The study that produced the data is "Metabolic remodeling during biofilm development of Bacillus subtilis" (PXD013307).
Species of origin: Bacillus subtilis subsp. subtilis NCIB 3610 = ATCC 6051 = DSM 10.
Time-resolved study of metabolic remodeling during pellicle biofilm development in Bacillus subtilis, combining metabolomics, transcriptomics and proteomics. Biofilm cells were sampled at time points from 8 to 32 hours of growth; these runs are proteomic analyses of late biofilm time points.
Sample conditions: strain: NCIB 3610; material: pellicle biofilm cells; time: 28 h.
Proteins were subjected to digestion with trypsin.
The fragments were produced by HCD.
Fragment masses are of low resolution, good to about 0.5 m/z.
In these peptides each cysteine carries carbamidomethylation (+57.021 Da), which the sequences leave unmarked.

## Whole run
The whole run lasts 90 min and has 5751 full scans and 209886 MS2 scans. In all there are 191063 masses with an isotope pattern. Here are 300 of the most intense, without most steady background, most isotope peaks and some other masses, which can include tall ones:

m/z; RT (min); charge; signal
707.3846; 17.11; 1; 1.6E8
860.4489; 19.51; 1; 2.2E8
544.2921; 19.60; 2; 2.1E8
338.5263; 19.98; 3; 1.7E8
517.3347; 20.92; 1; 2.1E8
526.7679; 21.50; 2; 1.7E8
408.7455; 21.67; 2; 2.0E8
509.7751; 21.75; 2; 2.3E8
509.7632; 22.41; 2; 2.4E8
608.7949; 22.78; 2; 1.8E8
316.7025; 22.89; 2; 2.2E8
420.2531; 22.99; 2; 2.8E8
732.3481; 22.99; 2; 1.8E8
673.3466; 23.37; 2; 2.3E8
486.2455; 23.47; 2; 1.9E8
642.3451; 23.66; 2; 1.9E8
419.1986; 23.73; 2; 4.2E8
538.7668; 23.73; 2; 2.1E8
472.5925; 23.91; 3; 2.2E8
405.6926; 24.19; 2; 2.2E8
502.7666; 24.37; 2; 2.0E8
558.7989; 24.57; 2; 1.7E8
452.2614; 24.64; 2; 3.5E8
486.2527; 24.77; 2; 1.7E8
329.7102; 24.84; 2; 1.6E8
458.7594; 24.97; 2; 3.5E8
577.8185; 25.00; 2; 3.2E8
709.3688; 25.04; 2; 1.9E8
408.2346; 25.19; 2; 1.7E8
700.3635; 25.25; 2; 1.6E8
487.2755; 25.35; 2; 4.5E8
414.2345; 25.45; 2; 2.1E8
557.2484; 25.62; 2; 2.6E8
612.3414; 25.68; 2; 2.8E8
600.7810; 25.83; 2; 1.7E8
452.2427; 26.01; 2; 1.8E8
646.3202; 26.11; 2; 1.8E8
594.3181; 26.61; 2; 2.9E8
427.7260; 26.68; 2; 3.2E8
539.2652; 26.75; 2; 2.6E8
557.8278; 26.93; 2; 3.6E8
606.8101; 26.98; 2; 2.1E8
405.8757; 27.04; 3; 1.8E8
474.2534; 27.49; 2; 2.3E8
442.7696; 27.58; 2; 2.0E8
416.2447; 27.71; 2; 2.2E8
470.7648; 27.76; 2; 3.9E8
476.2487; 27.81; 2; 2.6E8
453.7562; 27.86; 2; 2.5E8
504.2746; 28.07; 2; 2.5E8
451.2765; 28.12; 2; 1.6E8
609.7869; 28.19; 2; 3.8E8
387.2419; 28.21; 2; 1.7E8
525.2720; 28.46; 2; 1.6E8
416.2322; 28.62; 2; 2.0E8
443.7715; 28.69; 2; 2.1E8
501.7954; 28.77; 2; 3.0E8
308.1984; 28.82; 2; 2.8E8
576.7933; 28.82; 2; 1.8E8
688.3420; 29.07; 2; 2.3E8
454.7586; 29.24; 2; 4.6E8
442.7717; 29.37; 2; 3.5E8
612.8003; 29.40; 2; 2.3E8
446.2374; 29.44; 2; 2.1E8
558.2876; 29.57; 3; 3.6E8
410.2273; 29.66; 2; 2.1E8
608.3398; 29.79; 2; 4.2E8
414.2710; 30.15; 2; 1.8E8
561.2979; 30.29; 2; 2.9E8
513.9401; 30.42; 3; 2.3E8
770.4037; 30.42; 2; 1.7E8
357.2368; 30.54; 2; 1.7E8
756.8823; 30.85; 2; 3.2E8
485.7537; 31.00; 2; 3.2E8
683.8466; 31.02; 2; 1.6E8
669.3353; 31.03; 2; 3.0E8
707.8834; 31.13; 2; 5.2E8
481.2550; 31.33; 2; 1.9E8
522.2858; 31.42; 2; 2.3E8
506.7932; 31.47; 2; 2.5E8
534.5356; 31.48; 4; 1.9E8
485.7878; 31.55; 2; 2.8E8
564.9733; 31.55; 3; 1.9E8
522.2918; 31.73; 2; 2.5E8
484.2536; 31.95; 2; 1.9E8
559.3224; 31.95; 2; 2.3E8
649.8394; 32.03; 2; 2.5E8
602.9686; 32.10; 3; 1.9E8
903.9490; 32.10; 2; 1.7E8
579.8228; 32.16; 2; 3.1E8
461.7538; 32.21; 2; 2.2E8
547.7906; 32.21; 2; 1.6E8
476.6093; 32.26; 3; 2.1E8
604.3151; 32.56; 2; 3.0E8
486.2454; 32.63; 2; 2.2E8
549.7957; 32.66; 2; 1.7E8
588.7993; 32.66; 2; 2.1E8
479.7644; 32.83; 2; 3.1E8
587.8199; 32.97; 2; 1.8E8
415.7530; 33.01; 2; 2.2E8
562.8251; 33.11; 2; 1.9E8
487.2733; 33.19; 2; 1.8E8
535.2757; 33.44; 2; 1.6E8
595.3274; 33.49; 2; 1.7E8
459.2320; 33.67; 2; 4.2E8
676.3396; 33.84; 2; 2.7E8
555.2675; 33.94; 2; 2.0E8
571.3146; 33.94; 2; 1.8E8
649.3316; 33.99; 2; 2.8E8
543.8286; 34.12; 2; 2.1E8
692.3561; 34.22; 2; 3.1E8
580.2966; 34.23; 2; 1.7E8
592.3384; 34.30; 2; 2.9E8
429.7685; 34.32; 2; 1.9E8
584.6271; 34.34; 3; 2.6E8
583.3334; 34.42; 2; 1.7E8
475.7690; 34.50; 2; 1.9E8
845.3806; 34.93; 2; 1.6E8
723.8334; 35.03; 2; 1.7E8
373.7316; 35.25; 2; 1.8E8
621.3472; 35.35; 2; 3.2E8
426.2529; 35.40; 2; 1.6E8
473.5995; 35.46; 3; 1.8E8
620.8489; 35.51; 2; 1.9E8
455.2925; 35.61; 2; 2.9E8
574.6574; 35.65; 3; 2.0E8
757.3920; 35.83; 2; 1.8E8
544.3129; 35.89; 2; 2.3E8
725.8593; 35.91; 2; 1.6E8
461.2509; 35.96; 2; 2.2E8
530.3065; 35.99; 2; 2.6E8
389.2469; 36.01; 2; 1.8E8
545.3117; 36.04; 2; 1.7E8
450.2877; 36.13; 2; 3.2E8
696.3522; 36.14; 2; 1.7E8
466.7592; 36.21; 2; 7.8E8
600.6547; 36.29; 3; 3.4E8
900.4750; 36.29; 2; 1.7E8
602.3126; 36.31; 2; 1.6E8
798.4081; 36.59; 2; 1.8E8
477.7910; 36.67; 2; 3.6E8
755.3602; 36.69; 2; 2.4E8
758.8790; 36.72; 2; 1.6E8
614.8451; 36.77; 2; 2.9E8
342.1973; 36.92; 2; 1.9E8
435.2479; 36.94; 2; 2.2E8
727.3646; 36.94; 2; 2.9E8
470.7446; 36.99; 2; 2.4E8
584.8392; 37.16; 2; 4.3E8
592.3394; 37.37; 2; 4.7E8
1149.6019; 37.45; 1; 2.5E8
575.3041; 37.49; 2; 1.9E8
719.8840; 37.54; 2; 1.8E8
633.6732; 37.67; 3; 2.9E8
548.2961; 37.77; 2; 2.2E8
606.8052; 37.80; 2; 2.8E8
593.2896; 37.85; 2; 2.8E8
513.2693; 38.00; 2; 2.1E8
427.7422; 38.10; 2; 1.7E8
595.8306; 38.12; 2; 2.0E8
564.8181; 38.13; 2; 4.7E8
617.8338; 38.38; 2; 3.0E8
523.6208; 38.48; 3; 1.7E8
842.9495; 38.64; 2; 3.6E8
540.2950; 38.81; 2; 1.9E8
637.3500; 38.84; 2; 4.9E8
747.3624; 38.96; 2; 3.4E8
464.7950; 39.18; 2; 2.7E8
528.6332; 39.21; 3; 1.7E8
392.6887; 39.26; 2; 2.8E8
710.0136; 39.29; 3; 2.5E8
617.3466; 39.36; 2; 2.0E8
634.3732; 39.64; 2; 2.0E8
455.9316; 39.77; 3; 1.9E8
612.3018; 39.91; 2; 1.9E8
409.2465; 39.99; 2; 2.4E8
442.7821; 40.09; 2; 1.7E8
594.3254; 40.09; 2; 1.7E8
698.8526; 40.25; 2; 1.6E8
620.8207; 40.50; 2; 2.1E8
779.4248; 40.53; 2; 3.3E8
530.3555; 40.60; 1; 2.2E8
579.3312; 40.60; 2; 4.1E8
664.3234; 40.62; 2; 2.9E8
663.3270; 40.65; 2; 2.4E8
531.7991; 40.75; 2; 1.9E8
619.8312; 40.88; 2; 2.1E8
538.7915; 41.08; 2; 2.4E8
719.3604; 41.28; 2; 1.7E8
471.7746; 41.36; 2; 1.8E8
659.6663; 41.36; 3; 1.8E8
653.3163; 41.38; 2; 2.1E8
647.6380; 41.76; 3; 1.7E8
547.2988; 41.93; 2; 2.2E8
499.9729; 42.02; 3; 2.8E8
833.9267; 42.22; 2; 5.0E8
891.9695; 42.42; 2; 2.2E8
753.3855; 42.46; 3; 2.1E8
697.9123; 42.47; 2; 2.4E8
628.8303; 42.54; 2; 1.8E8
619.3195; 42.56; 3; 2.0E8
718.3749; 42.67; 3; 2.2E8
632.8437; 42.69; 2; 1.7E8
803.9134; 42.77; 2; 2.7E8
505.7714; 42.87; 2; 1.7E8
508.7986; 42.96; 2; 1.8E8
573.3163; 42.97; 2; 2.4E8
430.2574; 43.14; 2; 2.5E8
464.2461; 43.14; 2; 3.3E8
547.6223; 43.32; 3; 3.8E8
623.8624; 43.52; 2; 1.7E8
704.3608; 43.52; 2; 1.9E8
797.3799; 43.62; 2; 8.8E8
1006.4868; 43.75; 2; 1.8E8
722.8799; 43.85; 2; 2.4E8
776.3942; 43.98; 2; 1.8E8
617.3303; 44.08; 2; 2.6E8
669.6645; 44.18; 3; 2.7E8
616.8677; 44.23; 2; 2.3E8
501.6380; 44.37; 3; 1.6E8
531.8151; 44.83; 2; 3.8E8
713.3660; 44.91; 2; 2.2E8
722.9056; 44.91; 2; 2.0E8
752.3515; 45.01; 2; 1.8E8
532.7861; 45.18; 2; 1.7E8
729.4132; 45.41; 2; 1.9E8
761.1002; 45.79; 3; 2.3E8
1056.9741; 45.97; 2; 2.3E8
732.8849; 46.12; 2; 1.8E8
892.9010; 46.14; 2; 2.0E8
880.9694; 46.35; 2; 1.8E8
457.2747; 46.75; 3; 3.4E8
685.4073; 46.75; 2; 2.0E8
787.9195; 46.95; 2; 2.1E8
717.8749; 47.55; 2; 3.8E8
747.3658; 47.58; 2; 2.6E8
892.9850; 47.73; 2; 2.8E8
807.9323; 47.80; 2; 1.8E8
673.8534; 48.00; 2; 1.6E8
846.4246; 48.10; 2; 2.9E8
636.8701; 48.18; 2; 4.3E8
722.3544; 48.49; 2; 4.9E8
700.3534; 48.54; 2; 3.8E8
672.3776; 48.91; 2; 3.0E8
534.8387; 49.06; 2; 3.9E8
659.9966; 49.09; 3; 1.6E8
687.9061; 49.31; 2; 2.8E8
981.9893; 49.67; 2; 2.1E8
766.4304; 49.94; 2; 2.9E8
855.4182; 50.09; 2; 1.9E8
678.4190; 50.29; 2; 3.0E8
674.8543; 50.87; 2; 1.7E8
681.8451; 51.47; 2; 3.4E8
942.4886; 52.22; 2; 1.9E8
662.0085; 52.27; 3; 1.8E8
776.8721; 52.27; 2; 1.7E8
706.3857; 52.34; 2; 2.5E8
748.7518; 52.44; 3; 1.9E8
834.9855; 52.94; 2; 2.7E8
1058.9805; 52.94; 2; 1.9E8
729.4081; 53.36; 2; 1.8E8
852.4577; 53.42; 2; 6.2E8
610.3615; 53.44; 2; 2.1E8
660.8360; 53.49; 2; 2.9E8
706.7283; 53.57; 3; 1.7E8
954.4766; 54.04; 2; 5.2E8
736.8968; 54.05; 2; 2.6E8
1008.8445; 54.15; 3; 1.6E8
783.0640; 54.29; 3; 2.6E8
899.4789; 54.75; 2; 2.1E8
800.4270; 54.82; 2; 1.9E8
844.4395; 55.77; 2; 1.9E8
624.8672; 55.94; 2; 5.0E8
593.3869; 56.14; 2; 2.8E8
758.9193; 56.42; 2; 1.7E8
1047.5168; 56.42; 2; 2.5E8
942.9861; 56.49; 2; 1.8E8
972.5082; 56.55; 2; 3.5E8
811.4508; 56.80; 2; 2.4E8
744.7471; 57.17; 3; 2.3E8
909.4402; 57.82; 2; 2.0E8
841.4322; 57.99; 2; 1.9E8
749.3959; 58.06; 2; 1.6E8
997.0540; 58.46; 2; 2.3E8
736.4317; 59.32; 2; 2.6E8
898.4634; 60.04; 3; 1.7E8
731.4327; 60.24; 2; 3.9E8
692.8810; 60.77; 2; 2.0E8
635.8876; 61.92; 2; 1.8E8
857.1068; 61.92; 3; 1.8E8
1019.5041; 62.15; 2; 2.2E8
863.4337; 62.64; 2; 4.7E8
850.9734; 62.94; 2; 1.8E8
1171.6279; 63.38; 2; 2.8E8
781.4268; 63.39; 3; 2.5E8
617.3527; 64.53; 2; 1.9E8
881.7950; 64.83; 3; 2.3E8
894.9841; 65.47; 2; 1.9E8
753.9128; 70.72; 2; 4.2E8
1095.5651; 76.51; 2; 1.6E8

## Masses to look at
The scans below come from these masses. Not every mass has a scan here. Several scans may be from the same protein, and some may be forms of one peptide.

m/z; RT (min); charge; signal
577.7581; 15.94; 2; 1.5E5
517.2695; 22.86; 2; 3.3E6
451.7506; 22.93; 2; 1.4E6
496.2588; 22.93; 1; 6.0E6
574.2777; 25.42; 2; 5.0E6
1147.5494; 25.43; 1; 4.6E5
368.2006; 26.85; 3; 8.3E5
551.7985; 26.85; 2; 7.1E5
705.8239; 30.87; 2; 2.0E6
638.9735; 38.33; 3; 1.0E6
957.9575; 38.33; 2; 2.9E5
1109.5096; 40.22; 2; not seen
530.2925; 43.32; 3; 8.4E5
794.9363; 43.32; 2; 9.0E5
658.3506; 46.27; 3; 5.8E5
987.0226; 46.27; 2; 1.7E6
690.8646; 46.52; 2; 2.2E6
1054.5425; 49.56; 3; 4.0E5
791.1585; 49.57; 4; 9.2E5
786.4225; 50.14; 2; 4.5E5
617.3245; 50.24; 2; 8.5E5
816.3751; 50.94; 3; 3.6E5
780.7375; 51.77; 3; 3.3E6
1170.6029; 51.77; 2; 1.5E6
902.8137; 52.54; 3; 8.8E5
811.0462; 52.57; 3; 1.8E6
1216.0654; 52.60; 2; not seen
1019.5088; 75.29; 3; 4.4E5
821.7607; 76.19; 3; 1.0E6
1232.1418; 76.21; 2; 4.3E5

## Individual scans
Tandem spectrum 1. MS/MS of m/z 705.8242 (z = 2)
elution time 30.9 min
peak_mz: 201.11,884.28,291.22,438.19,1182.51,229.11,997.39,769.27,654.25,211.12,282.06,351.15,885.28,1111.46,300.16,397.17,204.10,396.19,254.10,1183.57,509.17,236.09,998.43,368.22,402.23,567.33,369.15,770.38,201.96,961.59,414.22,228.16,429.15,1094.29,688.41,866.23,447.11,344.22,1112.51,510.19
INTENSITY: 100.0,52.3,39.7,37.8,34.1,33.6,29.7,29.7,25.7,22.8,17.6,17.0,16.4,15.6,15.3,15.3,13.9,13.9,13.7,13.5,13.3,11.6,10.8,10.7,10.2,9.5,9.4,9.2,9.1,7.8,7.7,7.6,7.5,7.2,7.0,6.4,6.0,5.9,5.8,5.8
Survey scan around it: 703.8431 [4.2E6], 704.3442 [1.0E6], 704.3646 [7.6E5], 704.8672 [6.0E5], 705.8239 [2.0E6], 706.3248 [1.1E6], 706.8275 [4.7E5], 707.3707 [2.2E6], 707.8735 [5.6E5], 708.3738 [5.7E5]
Putative peptide: EVANLDDSEFSGK
Probability correct: 99%
Fragment assignments:
201.11  a2
204.10  y2
211.12  b2-H2O
229.11  b2
282.06  b3-H2O
291.22  y3
300.16  b3
396.19  b4-H2O
397.17  b4-NH3
414.22  b4
438.19  y4
509.17  b5-H2O
567.33  y5
654.25  y6
769.27  y7
770.38  y7 isotope
866.23  y8-H2O
884.28  y8
885.28  y8 isotope
997.39  y9
998.43  y9 isotope
1094.29  y10-NH3
1111.46  y10
1112.51  y10 isotope
1182.51  y11
1183.57  y11 isotope

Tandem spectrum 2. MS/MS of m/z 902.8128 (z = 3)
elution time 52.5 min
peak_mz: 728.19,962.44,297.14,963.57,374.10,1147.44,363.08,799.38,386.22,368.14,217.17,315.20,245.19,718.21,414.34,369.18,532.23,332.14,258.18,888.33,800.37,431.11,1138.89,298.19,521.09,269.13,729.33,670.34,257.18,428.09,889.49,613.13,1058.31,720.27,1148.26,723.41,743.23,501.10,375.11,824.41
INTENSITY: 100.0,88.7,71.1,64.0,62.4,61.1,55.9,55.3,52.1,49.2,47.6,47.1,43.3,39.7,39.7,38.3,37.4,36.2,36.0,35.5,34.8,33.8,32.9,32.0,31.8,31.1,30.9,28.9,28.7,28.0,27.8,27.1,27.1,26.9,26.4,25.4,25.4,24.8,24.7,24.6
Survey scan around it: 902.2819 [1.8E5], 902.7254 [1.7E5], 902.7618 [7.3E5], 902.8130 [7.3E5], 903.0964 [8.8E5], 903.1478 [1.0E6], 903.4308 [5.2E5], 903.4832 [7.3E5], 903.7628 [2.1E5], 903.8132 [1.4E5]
Putative peptide: TAVGTAELGVSQETISSLYAPVTVGQK
Probability correct: 90%
Fragment assignments:
257.18  y2-H2O
332.14  y3
431.11  y4
501.10  b6
532.23  y5
720.27  b15-H2O 2+
723.41  y14-H2O 2+
743.23  b8
799.38  y8
962.44  y9
963.57  y9 isotope
1138.89  y22 2+ or b23 2+

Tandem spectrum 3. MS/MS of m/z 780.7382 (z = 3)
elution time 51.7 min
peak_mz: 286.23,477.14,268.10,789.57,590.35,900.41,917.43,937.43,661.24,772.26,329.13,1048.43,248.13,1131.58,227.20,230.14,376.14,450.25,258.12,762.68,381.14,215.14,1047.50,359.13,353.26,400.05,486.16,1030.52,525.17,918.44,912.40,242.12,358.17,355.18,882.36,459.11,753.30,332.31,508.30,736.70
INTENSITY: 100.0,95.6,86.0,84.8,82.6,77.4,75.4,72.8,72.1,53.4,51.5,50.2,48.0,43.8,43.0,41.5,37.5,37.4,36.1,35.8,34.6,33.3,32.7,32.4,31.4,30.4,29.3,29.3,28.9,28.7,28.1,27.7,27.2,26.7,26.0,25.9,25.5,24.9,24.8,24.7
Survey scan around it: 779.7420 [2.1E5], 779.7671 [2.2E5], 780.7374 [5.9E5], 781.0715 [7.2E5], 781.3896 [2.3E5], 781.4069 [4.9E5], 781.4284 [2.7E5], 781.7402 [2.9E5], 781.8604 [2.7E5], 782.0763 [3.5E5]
Putative peptide: ALTISDESTYQTLQQALTQTK
Probability correct: 99%
Fragment assignments:
248.13  y2
258.12  a3
268.10  b3-H2O
286.23  b3
358.17  y3-H2O
376.14  y3
459.11  y4-H2O or y8 2+
477.14  y4
486.16  b5
590.35  y5
661.24  y6
753.30  y13-H2O 2+
762.68  y13 2+
789.57  y7
900.41  b9-H2O or y8-NH3
917.43  y8
1030.52  y9
1047.50  b19 2+
1131.58  y10

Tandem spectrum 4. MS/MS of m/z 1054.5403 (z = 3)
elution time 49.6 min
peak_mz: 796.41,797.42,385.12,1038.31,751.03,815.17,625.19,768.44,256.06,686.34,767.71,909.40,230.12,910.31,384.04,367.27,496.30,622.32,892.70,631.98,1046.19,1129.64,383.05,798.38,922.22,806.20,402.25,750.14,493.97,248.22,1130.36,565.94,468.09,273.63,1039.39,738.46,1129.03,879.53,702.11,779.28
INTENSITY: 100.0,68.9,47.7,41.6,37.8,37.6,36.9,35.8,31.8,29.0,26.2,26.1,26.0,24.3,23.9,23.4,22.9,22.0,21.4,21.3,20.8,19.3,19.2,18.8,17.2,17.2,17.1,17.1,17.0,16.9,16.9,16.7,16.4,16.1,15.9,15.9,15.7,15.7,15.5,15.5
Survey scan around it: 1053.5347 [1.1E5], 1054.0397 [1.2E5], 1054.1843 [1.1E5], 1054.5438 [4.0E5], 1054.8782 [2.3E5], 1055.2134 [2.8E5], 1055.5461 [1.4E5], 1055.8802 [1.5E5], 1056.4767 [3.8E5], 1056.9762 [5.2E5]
Putative peptide: DGTQINLHHLIQEEPGPMLEIPNSLHTK
Probability correct: 90%
Fragment assignments:
230.12  y2-H2O
248.22  y2
256.06  b3-H2O
384.04  b4-H2O
385.12  y3
402.25  b4
767.71  y14 2+
779.28  y7-NH3
796.41  y7
815.17  b14 2+
879.53  b8
909.40  y8
1038.31  y9
1039.39  y9 isotope
1129.64  b10

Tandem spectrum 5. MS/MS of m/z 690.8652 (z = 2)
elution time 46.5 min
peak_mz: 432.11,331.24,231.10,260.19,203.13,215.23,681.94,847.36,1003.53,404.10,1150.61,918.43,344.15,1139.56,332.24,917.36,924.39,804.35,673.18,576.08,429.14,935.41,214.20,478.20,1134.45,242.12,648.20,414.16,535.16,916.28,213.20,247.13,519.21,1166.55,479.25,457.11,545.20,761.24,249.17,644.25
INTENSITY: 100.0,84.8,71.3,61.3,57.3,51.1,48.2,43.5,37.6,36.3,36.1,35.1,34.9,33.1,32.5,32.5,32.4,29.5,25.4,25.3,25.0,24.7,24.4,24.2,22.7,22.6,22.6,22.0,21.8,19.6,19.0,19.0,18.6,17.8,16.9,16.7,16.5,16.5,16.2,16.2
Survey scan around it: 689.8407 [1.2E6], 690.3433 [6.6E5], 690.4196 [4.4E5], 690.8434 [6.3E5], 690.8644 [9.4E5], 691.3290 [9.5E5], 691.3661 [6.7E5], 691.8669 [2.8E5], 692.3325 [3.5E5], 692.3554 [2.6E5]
Putative peptide: TEFGVTNLQLMK
Probability correct: 60%
Other possibilities: TLEIYLLNNCK (prob. 10%)
More than one peptide fits the precursor and some of the fragments.
Fragment assignments for the leading candidate:
203.13  a2
213.20  b2-H2O
231.10  b2
260.19  y2-H2O
519.21  y4
576.08  y10 2+
681.94  precursor-H2O 2+
847.36  y7
1003.53  y9
1150.61  y10

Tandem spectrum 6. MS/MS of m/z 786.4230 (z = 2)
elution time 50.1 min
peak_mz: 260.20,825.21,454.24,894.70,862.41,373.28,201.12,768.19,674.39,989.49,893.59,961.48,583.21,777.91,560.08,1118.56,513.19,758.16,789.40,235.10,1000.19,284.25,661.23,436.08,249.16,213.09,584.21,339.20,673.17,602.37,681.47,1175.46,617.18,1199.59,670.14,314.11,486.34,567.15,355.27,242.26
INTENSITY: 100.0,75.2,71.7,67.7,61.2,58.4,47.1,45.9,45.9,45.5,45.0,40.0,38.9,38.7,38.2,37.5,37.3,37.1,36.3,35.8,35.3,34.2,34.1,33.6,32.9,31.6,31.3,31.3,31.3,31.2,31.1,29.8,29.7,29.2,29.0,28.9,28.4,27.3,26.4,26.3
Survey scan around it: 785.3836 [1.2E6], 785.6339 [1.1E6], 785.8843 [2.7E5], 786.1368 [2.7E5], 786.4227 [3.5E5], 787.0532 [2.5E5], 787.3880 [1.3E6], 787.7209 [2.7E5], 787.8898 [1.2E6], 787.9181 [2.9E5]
Putative peptide: [Gln->pyro-Glu]-QVKDESLDGMLIIK
Probability correct: 99%
Fragment assignments:
242.26  y2-H2O
260.20  y2
339.20  b3
355.27  y3-H2O
373.28  y3
454.24  b4
486.34  y4
583.21  b5
617.18  y11 2+ or y5
670.14  b6
674.39  y6
681.47  y12 2+
789.40  y7
989.49  y9
1118.56  y10
1199.59  b11

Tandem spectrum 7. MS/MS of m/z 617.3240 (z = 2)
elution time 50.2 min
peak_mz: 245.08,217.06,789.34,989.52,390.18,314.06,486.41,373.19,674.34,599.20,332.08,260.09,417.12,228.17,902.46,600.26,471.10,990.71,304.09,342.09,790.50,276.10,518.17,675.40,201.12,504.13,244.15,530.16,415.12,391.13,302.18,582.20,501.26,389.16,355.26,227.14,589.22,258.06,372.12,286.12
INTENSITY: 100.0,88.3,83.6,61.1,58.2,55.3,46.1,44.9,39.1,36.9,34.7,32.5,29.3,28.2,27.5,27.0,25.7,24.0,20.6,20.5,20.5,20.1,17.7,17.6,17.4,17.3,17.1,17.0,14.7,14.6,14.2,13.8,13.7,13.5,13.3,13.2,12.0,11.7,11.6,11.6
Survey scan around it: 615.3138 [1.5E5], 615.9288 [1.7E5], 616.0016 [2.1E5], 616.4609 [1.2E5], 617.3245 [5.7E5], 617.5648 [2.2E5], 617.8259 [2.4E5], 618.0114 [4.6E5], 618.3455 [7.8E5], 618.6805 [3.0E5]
Relative to scan 6, this peptide measures about 338.20 Da lighter. The peaks in common include scan 6's y2, y3, y4, y6, y7 and y9. Moved by the same mass: that scan's b5 to 245.08 (b2 here), b6 to 332.08 (b3 here).
Putative peptide: DESLDGMLIIK
Probability correct: 99%
Fragment assignments:
217.06  a2
227.14  b2-H2O
245.08  b2
260.09  y2
304.09  a3
314.06  b3-H2O
332.08  b3
355.26  y3-H2O
373.19  y3
417.12  a4
486.41  y4
589.22  a6
599.20  b6-H2O
674.34  y6
675.40  y6 isotope
789.34  y7
790.50  y7 isotope
902.46  y8
989.52  y9
990.71  y9 isotope

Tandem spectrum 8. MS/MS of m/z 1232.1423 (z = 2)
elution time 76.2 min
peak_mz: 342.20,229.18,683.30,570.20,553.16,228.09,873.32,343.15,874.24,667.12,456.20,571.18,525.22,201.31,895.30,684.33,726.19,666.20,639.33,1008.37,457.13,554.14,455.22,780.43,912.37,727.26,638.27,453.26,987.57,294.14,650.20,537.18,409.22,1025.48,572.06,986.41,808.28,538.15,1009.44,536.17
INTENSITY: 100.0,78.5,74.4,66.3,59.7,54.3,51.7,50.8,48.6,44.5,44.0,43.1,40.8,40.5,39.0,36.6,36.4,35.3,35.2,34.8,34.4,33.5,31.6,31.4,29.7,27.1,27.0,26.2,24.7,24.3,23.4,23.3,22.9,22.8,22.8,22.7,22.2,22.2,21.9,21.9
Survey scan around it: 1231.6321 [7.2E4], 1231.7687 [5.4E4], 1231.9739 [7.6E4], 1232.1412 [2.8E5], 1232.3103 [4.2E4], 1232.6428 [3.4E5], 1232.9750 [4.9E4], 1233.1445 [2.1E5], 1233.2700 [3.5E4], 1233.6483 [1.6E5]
Putative peptide: DILNNINDILPLEIFSTEDFK
Probability correct: 99%
Fragment assignments:
229.18  b2
294.14  y2
342.20  b3
409.22  y3
456.20  b4
538.15  y4
553.16  b5-NH3
570.20  b5
639.33  y5
683.30  b6
684.33  b6 isotope
726.19  y6
873.32  y7
912.37  b8
986.41  y8
1025.48  b9

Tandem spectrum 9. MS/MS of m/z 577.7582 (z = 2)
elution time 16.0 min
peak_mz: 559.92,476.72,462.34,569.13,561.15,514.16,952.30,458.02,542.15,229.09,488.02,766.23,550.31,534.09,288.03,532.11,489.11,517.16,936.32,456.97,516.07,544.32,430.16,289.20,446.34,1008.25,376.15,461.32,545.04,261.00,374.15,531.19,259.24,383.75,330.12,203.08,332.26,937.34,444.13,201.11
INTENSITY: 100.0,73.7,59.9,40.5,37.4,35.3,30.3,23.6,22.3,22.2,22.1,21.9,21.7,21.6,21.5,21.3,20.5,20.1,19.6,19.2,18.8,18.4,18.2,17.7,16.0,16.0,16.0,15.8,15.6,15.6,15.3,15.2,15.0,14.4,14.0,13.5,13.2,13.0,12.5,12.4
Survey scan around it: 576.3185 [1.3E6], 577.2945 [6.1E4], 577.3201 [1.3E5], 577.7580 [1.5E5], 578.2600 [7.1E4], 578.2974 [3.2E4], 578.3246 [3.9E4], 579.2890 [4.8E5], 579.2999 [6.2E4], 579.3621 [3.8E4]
Putative peptide: SDGESFRNDK
Probability correct: 99%
Fragment assignments:
203.08  b2
376.15  y3
383.75  y6 2+
458.02  b5-H2O
476.72  y8 2+
514.16  y4-H2O
532.11  y4
534.09  y9 2+
766.23  y6
952.30  y8
1008.25  b9

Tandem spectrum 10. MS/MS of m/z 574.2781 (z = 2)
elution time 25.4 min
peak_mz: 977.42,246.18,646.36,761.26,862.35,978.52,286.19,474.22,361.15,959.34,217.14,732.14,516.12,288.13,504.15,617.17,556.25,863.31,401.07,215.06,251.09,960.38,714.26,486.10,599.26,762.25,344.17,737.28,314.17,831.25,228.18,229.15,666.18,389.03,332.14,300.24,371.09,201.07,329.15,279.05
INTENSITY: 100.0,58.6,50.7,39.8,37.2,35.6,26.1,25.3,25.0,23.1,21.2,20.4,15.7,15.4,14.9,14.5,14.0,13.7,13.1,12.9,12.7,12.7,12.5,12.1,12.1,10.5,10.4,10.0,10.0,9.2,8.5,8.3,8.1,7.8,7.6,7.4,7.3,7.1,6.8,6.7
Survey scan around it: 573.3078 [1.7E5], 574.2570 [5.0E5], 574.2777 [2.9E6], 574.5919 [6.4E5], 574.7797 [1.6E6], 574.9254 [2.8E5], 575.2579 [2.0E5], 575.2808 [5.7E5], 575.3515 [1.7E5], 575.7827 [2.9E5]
Putative peptide: AVDTDGDLDVK
Probability correct: 99%
Fragment assignments:
228.18  y2-H2O
246.18  y2
286.19  b3
344.17  y3-NH3
361.15  y3
474.22  y4
646.36  y6
761.26  y7
762.25  y7 isotope
862.35  y8
863.31  y8 isotope
977.42  y9
978.52  y9 isotope

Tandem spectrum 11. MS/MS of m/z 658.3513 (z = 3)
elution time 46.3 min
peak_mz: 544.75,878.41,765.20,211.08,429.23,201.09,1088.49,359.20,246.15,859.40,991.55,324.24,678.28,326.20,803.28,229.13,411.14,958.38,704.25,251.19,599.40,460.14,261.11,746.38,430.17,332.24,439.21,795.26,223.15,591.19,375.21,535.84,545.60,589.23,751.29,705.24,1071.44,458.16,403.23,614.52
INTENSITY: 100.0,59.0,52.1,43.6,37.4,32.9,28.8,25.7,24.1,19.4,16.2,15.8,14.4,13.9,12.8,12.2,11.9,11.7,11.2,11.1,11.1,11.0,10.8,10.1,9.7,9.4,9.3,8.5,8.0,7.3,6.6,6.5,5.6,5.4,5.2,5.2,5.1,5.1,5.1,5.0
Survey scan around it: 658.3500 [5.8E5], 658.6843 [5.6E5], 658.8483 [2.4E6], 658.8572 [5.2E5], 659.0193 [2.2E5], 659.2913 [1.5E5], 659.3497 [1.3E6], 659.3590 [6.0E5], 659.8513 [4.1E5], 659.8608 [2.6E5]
Putative peptide: LALADNVPYNVVDSQNLK
Probability correct: 90%
Fragment assignments:
589.23  y5
704.25  y6
705.24  y6 isotope
803.28  y7 or y14 2+
1071.44  b10

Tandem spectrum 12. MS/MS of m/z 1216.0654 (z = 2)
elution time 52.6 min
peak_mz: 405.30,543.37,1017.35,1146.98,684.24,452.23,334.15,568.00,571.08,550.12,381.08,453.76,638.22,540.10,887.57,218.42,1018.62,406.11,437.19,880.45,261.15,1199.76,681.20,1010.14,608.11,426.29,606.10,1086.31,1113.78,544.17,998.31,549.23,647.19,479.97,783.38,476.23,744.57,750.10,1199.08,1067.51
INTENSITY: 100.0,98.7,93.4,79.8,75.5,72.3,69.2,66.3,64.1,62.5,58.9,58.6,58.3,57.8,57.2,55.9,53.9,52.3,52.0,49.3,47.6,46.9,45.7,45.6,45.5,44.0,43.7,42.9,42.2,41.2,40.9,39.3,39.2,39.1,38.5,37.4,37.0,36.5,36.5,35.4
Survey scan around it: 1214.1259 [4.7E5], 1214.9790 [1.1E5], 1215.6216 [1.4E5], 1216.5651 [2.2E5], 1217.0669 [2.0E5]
Putative peptide: MSDAYIEESFLEHELANAYAK
Probability correct: 90%
Fragment assignments:
334.15  b3
381.08  y3
405.30  b4
452.23  y4
550.12  b5-H2O
568.00  b5
681.20  b6

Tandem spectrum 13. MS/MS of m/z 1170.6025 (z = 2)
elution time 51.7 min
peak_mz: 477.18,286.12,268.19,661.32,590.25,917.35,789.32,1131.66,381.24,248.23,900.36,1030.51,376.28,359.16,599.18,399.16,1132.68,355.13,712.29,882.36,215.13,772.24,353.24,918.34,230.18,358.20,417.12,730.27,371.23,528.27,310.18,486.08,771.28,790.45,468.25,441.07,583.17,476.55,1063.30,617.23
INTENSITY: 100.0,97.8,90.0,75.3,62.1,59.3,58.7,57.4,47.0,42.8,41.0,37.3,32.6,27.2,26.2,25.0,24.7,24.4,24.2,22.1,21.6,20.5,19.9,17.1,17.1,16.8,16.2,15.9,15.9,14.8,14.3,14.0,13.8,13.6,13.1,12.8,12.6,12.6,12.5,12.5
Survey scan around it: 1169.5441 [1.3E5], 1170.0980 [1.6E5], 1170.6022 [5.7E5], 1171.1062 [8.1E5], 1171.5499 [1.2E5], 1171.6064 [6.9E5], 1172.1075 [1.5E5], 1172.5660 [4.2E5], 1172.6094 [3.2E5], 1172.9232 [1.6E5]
Same neutral mass as scan 3, at another charge and at about the same time. The peaks in common include scan 3's y3, y4, y5, y6, y7, y8, y9 and y10.
Putative peptide: ALTISDESTYQTLQQALTQTK
Probability correct: 99%
Fragment assignments:
248.23  y2
286.12  b3
358.20  y3-H2O
359.16  y3-NH3
371.23  a4
376.28  y3
381.24  b4-H2O
399.16  b4
468.25  b5-H2O
477.18  y4
486.08  b5
583.17  b6-H2O
590.25  y5
661.32  y6
712.29  b7-H2O
730.27  b7
771.28  y7-H2O
789.32  y7
790.45  y7 isotope
900.36  b9-H2O
917.35  y8
918.34  b9
1030.51  y9
1131.66  y10
1132.68  y10 isotope

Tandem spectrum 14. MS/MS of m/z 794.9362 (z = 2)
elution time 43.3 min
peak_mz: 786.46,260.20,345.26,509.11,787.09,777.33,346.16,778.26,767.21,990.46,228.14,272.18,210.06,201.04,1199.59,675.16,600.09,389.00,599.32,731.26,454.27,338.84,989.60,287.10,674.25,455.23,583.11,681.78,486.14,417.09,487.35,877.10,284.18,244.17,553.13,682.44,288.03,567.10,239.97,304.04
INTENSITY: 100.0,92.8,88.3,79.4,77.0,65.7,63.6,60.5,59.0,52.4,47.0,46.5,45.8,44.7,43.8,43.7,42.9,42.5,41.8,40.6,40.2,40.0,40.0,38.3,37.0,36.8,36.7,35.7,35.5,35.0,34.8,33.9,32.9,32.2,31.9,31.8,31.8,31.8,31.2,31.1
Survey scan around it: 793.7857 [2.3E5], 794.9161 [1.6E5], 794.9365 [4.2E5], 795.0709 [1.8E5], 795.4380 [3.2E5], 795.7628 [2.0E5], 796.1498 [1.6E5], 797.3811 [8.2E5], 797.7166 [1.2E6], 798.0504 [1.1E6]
Putative peptide: QVKDESLDGMLIIK
Probability correct: 90%
Fragment assignments:
228.14  b2
260.20  y2
454.27  b4-NH3
989.60  y9

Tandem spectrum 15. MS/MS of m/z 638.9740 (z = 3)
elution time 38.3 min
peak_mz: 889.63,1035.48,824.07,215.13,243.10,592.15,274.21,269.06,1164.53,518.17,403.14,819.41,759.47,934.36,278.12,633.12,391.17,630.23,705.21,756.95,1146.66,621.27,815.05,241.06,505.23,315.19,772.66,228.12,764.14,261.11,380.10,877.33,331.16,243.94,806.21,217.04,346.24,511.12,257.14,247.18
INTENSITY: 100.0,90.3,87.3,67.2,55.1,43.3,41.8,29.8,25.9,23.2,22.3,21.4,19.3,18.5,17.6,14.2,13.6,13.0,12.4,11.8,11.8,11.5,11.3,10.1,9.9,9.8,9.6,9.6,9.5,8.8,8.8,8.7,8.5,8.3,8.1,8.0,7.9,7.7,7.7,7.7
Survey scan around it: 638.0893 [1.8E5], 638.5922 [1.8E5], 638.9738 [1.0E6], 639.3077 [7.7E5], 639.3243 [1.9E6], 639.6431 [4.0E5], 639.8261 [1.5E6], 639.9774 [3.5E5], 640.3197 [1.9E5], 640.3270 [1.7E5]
Putative peptide: HMELLREELMDDEVR
Probability correct: 99%
Fragment assignments:
241.06  a2
247.18  b4-H2O 2+
257.14  y2-NH3
269.06  b2
274.21  y2
380.10  b3-H2O
391.17  b6 2+
403.14  y3
511.12  b4
518.17  y4
756.95  b12 2+
759.47  y12 2+
764.14  y6
815.05  y13-H2O 2+
824.07  y13 2+
877.33  y7
889.63  y14 2+

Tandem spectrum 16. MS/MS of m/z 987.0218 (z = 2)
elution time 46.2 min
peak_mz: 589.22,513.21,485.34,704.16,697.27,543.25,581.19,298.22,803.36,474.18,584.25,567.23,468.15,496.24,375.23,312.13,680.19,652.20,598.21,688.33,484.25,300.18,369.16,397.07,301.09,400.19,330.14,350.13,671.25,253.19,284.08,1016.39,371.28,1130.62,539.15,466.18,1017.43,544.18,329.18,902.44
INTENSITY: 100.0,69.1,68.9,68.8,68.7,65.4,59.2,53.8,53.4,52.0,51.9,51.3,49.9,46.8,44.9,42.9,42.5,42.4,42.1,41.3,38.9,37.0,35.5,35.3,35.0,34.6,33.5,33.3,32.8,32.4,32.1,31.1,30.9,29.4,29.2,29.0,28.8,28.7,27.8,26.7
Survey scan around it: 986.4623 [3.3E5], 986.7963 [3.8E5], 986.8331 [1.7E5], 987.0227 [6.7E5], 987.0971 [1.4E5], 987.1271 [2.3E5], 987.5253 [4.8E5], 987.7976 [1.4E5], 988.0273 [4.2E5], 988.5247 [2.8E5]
Putative peptide: LALADNVPYNVVDSQNLK
Probability correct: 99%
Fragment assignments:
298.22  b3
369.16  b4
466.18  b5-H2O
484.25  b5
581.19  b6-NH3
589.22  y5
598.21  b6
688.33  y12 2+
697.27  b7
704.16  y6
803.36  y7
902.44  y8
1016.39  y9

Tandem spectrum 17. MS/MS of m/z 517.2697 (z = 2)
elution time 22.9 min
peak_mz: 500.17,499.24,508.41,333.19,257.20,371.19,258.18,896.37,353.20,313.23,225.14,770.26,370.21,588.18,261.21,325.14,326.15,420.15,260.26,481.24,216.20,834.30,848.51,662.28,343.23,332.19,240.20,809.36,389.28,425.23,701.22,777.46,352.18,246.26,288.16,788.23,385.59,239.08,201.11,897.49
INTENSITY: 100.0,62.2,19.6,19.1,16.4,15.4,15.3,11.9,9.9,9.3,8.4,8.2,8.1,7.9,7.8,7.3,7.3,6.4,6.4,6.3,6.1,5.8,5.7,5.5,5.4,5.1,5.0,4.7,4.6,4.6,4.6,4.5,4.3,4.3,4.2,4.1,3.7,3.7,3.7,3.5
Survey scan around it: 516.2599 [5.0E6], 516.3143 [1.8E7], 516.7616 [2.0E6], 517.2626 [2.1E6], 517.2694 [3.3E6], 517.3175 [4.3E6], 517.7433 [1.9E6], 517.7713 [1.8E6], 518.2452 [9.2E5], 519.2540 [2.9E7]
Putative peptide: HSEAYLSVK
Probability correct: 99%
Fragment assignments:
225.14  b2
246.26  y2
333.19  y3
425.23  b4
508.41  precursor-H2O 2+
588.18  b5
662.28  y6-H2O
701.22  b6
770.26  b7-H2O
788.23  b7
809.36  y7
896.37  y8
897.49  y8 isotope

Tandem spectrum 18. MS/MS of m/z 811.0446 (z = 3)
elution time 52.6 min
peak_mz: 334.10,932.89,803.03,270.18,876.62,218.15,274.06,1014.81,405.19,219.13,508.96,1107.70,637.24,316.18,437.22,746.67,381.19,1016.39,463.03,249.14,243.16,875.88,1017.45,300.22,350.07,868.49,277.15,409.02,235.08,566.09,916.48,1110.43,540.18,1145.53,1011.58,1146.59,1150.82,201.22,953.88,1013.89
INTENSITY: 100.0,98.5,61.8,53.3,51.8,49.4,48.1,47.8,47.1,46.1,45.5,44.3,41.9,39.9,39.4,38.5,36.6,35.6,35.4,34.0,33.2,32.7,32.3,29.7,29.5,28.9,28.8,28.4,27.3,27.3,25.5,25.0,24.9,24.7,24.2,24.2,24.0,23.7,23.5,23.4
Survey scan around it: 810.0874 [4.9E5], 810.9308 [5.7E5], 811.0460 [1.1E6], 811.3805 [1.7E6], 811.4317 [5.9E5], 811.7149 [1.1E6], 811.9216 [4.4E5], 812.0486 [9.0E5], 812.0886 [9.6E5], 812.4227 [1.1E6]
The same neutral mass as scan 12, in a different charge state and at about the same time. Shared peaks include that scan's b3, b4 and y3.
Putative peptide: MSDAYIEESFLEHELANAYAK
Probability correct: 99%
Fragment assignments:
201.22  y2-NH3 or b2-H2O
218.15  y2
334.10  b3
381.19  y3
405.19  b4
508.96  y9 2+
540.18  a5
566.09  y5
637.24  y6
746.67  y13 2+
875.88  y15 2+
932.89  y16 2+
1013.89  y17 2+
1016.39  y9
1107.70  b19 2+
1145.53  y10
1150.82  y20 2+

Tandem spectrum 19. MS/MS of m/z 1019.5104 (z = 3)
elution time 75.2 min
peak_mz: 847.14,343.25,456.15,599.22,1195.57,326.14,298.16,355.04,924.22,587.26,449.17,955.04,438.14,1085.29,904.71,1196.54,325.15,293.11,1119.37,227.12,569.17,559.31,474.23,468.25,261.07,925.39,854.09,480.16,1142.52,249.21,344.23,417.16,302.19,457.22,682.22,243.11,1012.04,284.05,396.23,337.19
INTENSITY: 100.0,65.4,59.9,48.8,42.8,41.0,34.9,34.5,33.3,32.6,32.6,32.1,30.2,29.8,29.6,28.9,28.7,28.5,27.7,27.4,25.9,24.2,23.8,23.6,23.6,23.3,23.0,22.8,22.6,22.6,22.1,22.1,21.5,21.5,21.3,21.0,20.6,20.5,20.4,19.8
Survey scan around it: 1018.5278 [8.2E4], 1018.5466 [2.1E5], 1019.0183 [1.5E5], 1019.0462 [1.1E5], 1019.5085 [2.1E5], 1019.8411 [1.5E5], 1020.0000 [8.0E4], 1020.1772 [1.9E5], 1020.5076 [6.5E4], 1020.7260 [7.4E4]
Putative peptide: DTVTGIWDFITDPGETLSALGNAAMHPVK
Probability correct: 90%
Fragment assignments:
298.16  b3-H2O
325.15  y3-H2O
326.14  y3-NH3
343.25  y3
417.16  b4
456.15  b5-H2O
457.22  b5-H2O isotope
474.23  b5
480.16  y4
569.17  b6-H2O
587.26  b6
682.22  y6
847.14  y17 2+
904.71  y18 2+
955.04  y19 2+
1085.29  y21 2+
1142.52  y22 2+
1195.57  y12
1196.54  y12 isotope

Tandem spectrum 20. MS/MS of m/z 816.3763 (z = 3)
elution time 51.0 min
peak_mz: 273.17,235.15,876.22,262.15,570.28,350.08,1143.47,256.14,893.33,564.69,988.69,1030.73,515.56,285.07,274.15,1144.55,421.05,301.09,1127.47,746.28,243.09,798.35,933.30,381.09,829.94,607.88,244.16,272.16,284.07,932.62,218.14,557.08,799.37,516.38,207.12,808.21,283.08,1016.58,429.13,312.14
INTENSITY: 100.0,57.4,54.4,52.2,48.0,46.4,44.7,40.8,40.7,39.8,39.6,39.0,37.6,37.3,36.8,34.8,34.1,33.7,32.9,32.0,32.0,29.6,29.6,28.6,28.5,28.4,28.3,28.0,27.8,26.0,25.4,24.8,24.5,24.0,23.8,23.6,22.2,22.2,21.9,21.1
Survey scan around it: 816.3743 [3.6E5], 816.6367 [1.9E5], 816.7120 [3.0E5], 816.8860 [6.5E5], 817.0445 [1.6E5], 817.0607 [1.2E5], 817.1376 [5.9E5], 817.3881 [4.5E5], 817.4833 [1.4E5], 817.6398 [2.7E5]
Against scan 12, the neutral mass is about 15.99 Da heavier. Shared peaks include that scan's y3. Moved by the same mass: that scan's b3 to 350.08, b4 to 421.05.
Putative peptide: M[Oxidation]SDAYIEESFLEHELANAYAK
Probability correct: 90%
Fragment assignments:
207.12  a2
218.14  y2
235.15  b2
350.08  b3
381.09  y3
421.05  b4
798.35  a7
808.21  b7-H2O
876.22  y15 2+
932.62  y16 2+ or b16-H2O 2+
1016.58  y9

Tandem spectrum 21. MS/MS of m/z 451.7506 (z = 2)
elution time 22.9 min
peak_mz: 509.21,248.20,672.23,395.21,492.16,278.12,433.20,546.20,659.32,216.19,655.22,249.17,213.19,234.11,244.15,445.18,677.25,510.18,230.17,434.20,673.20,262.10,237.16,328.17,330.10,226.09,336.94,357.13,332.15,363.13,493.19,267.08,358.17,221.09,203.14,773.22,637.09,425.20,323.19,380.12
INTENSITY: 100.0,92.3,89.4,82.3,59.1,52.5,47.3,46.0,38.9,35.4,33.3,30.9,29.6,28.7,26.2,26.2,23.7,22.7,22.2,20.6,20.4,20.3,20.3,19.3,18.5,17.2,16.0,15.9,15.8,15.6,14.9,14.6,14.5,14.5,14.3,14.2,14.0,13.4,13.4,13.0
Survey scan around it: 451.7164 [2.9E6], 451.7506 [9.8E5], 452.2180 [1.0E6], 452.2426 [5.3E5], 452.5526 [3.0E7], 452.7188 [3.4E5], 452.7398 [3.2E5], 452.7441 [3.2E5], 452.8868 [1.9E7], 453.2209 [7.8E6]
Putative peptide: NELLTNAK
Probability correct: 98%
Fragment assignments:
216.19  a2
226.09  b2-H2O
244.15  b2
332.15  y3
357.13  b3
395.21  y7 2+
433.20  y4
546.20  y5
659.32  y6

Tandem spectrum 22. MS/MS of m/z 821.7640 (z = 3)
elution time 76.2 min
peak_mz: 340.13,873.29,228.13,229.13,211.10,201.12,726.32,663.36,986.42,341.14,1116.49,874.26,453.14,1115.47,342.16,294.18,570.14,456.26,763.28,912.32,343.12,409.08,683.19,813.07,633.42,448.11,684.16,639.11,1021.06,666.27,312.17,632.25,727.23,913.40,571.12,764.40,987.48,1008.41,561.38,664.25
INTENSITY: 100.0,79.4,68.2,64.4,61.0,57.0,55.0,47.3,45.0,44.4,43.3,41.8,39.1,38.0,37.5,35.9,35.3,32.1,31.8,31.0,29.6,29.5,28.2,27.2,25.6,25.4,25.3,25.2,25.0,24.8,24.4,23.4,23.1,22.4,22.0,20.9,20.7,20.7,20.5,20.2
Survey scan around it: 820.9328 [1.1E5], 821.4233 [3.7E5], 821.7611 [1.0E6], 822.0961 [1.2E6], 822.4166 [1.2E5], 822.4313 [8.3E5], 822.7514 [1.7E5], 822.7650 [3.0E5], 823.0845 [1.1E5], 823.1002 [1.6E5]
Same neutral mass as scan 8, in a different charge state and at about the same time. Recurring here: that scan's b6, b8, y2, y3, y5, y6, y7 and y8.
Putative peptide: DILNNINDILPLEIFSTEDFK
Probability correct: 99%
Fragment assignments:
201.12  a2
211.10  b2-H2O
294.18  y2
409.08  y3
456.26  b4
570.14  b5 or b10 2+
639.11  y5
663.36  y11 2+
666.27  b6-NH3 or b12-H2O 2+
683.19  b6
726.32  y6
727.23  y6 isotope
873.29  y7
874.26  y7 isotope
912.32  b8
913.40  b8 isotope
986.42  y8
987.48  y8 isotope
1008.41  b9-NH3
1115.47  y9

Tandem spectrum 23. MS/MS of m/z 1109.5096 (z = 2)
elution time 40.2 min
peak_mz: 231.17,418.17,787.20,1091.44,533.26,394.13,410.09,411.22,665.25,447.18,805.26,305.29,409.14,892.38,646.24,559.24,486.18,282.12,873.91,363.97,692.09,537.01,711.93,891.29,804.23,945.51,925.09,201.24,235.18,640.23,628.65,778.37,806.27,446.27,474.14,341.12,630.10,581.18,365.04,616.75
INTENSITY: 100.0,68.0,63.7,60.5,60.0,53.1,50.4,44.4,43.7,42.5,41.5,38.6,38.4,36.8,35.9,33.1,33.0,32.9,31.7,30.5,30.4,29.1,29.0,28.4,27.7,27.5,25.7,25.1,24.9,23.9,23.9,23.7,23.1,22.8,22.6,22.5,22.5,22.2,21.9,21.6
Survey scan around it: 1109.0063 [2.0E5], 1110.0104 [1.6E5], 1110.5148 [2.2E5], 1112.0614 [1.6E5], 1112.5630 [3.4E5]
Putative peptide: TEYAETEPNEQFIQQDFK as its M+1 isotope
Probability correct: 90%
Fragment assignments:
231.17  b2
394.13  b3
409.14  y3
447.18  b4-H2O
537.01  y4
665.25  y5
778.37  y6

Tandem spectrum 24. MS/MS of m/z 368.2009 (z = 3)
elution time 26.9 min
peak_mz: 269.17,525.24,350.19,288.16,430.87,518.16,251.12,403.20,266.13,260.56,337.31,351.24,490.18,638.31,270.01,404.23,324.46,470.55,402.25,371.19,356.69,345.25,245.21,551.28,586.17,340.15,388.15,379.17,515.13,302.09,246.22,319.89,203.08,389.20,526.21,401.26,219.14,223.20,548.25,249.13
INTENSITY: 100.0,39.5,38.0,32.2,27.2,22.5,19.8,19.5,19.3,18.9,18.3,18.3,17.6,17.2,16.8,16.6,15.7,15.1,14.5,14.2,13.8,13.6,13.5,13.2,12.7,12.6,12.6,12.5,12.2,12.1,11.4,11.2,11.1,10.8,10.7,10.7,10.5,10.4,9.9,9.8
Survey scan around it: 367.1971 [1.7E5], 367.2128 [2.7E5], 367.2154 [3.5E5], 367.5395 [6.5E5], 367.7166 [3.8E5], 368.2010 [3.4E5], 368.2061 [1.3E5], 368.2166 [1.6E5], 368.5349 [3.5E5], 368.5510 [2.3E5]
Putative peptide: YSDVIHQLK
Probability correct: 99%
Fragment assignments:
251.12  b2
319.89  y5 2+
388.15  y3
525.24  y4
526.21  y4 isotope
638.31  y5

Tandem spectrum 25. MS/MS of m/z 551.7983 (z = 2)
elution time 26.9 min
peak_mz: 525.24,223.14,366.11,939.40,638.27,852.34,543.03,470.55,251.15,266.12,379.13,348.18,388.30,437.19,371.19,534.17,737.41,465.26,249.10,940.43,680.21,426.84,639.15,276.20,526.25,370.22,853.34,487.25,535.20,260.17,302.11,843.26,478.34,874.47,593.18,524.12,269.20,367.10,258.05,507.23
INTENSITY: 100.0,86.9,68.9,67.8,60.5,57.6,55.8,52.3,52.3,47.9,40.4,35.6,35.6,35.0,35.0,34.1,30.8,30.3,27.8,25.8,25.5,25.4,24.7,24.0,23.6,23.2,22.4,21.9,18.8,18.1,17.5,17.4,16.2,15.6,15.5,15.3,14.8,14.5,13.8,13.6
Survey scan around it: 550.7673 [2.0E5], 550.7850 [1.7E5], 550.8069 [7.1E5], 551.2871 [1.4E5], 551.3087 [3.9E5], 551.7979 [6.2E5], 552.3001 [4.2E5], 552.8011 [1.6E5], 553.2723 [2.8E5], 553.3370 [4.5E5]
Same neutral mass as scan 24, in a different charge state and at about the same time. Shared peaks include scan 24's b2, y3, y4 and y5.
Putative peptide: YSDVIHQLK
Probability correct: 99%
Fragment assignments:
223.14  a2
251.15  b2
260.17  y2
348.18  b3-H2O
366.11  b3
367.10  b3 isotope
370.22  y3-H2O
388.30  y3
426.84  y7 2+
465.26  b4
470.55  y8 2+
525.24  y4
526.25  y4 isotope
543.03  precursor-H2O 2+
638.27  y5
639.15  y5 isotope
737.41  y6
843.26  b7
852.34  y7
853.34  y7 isotope
939.40  y8
940.43  y8 isotope

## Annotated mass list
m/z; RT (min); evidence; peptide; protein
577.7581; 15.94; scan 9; SDGESFRNDK; yobL
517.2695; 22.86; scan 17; HSEAYLSVK; yobL
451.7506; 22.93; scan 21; NELLTNAK; yobL
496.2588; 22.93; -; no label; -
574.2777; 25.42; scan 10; AVDTDGDLDVK; yhaP
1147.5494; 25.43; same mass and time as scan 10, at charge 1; AVDTDGDLDVK; yhaP
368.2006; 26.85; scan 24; YSDVIHQLK; yobL
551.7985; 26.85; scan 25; YSDVIHQLK; yobL
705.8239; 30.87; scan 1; EVANLDDSEFSGK; yobL
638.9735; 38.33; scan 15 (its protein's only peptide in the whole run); HMELLREELMDDEVR; sigX (rests on one peptide)
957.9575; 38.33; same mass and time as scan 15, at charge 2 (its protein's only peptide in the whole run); HMELLREELMDDEVR; sigX (rests on one peptide)
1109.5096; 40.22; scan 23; TEYAETEPNEQFIQQDFK as its M+1 isotope; yobL
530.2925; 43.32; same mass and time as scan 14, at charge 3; QVKDESLDGMLIIK; yhaP
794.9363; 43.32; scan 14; QVKDESLDGMLIIK; yhaP
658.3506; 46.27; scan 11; LALADNVPYNVVDSQNLK; yobL
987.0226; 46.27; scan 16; LALADNVPYNVVDSQNLK; yobL
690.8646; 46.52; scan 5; TEFGVTNLQLMK (uncertain); yobL, if the peptide is right
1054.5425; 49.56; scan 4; DGTQINLHHLIQEEPGPMLEIPNSLHTK; yobL
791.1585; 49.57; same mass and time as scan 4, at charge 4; DGTQINLHHLIQEEPGPMLEIPNSLHTK; yobL
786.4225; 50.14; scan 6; [Gln->pyro-Glu]-QVKDESLDGMLIIK; yhaP
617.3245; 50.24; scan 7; DESLDGMLIIK; yhaP
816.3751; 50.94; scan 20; M[Oxidation]SDAYIEESFLEHELANAYAK; yobL
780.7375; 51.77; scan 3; ALTISDESTYQTLQQALTQTK; yhaP
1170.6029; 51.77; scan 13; ALTISDESTYQTLQQALTQTK; yhaP
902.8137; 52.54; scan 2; TAVGTAELGVSQETISSLYAPVTVGQK; yhaP
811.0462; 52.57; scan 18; MSDAYIEESFLEHELANAYAK; yobL
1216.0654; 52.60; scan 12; MSDAYIEESFLEHELANAYAK; yobL
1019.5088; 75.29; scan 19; DTVTGIWDFITDPGETLSALGNAAMHPVK; yobL
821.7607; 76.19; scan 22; DILNNINDILPLEIFSTEDFK; yobL
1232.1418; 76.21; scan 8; DILNNINDILPLEIFSTEDFK; yobL

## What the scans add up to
- Scans 1, 4, 8, 9, 11, 12, 16, 17, 18, 19, 20, 21, 22, 23, 24 and 25: 11 peptides of Toxin YobL (yobL, O34330). These scans cover residues 36-48, 90-110, 124-144, 170-187, 224-232, 311-339, 425-450 and 529-575 of its 600 residues. Scan 5 may belong here too.
- Scans 2, 3, 6, 7, 10, 13 and 14: 5 peptides of Uncharacterized protein YhaP (yhaP, O07523). These scans cover residues 73-83, 95-108 and 121-168 of its 419 residues.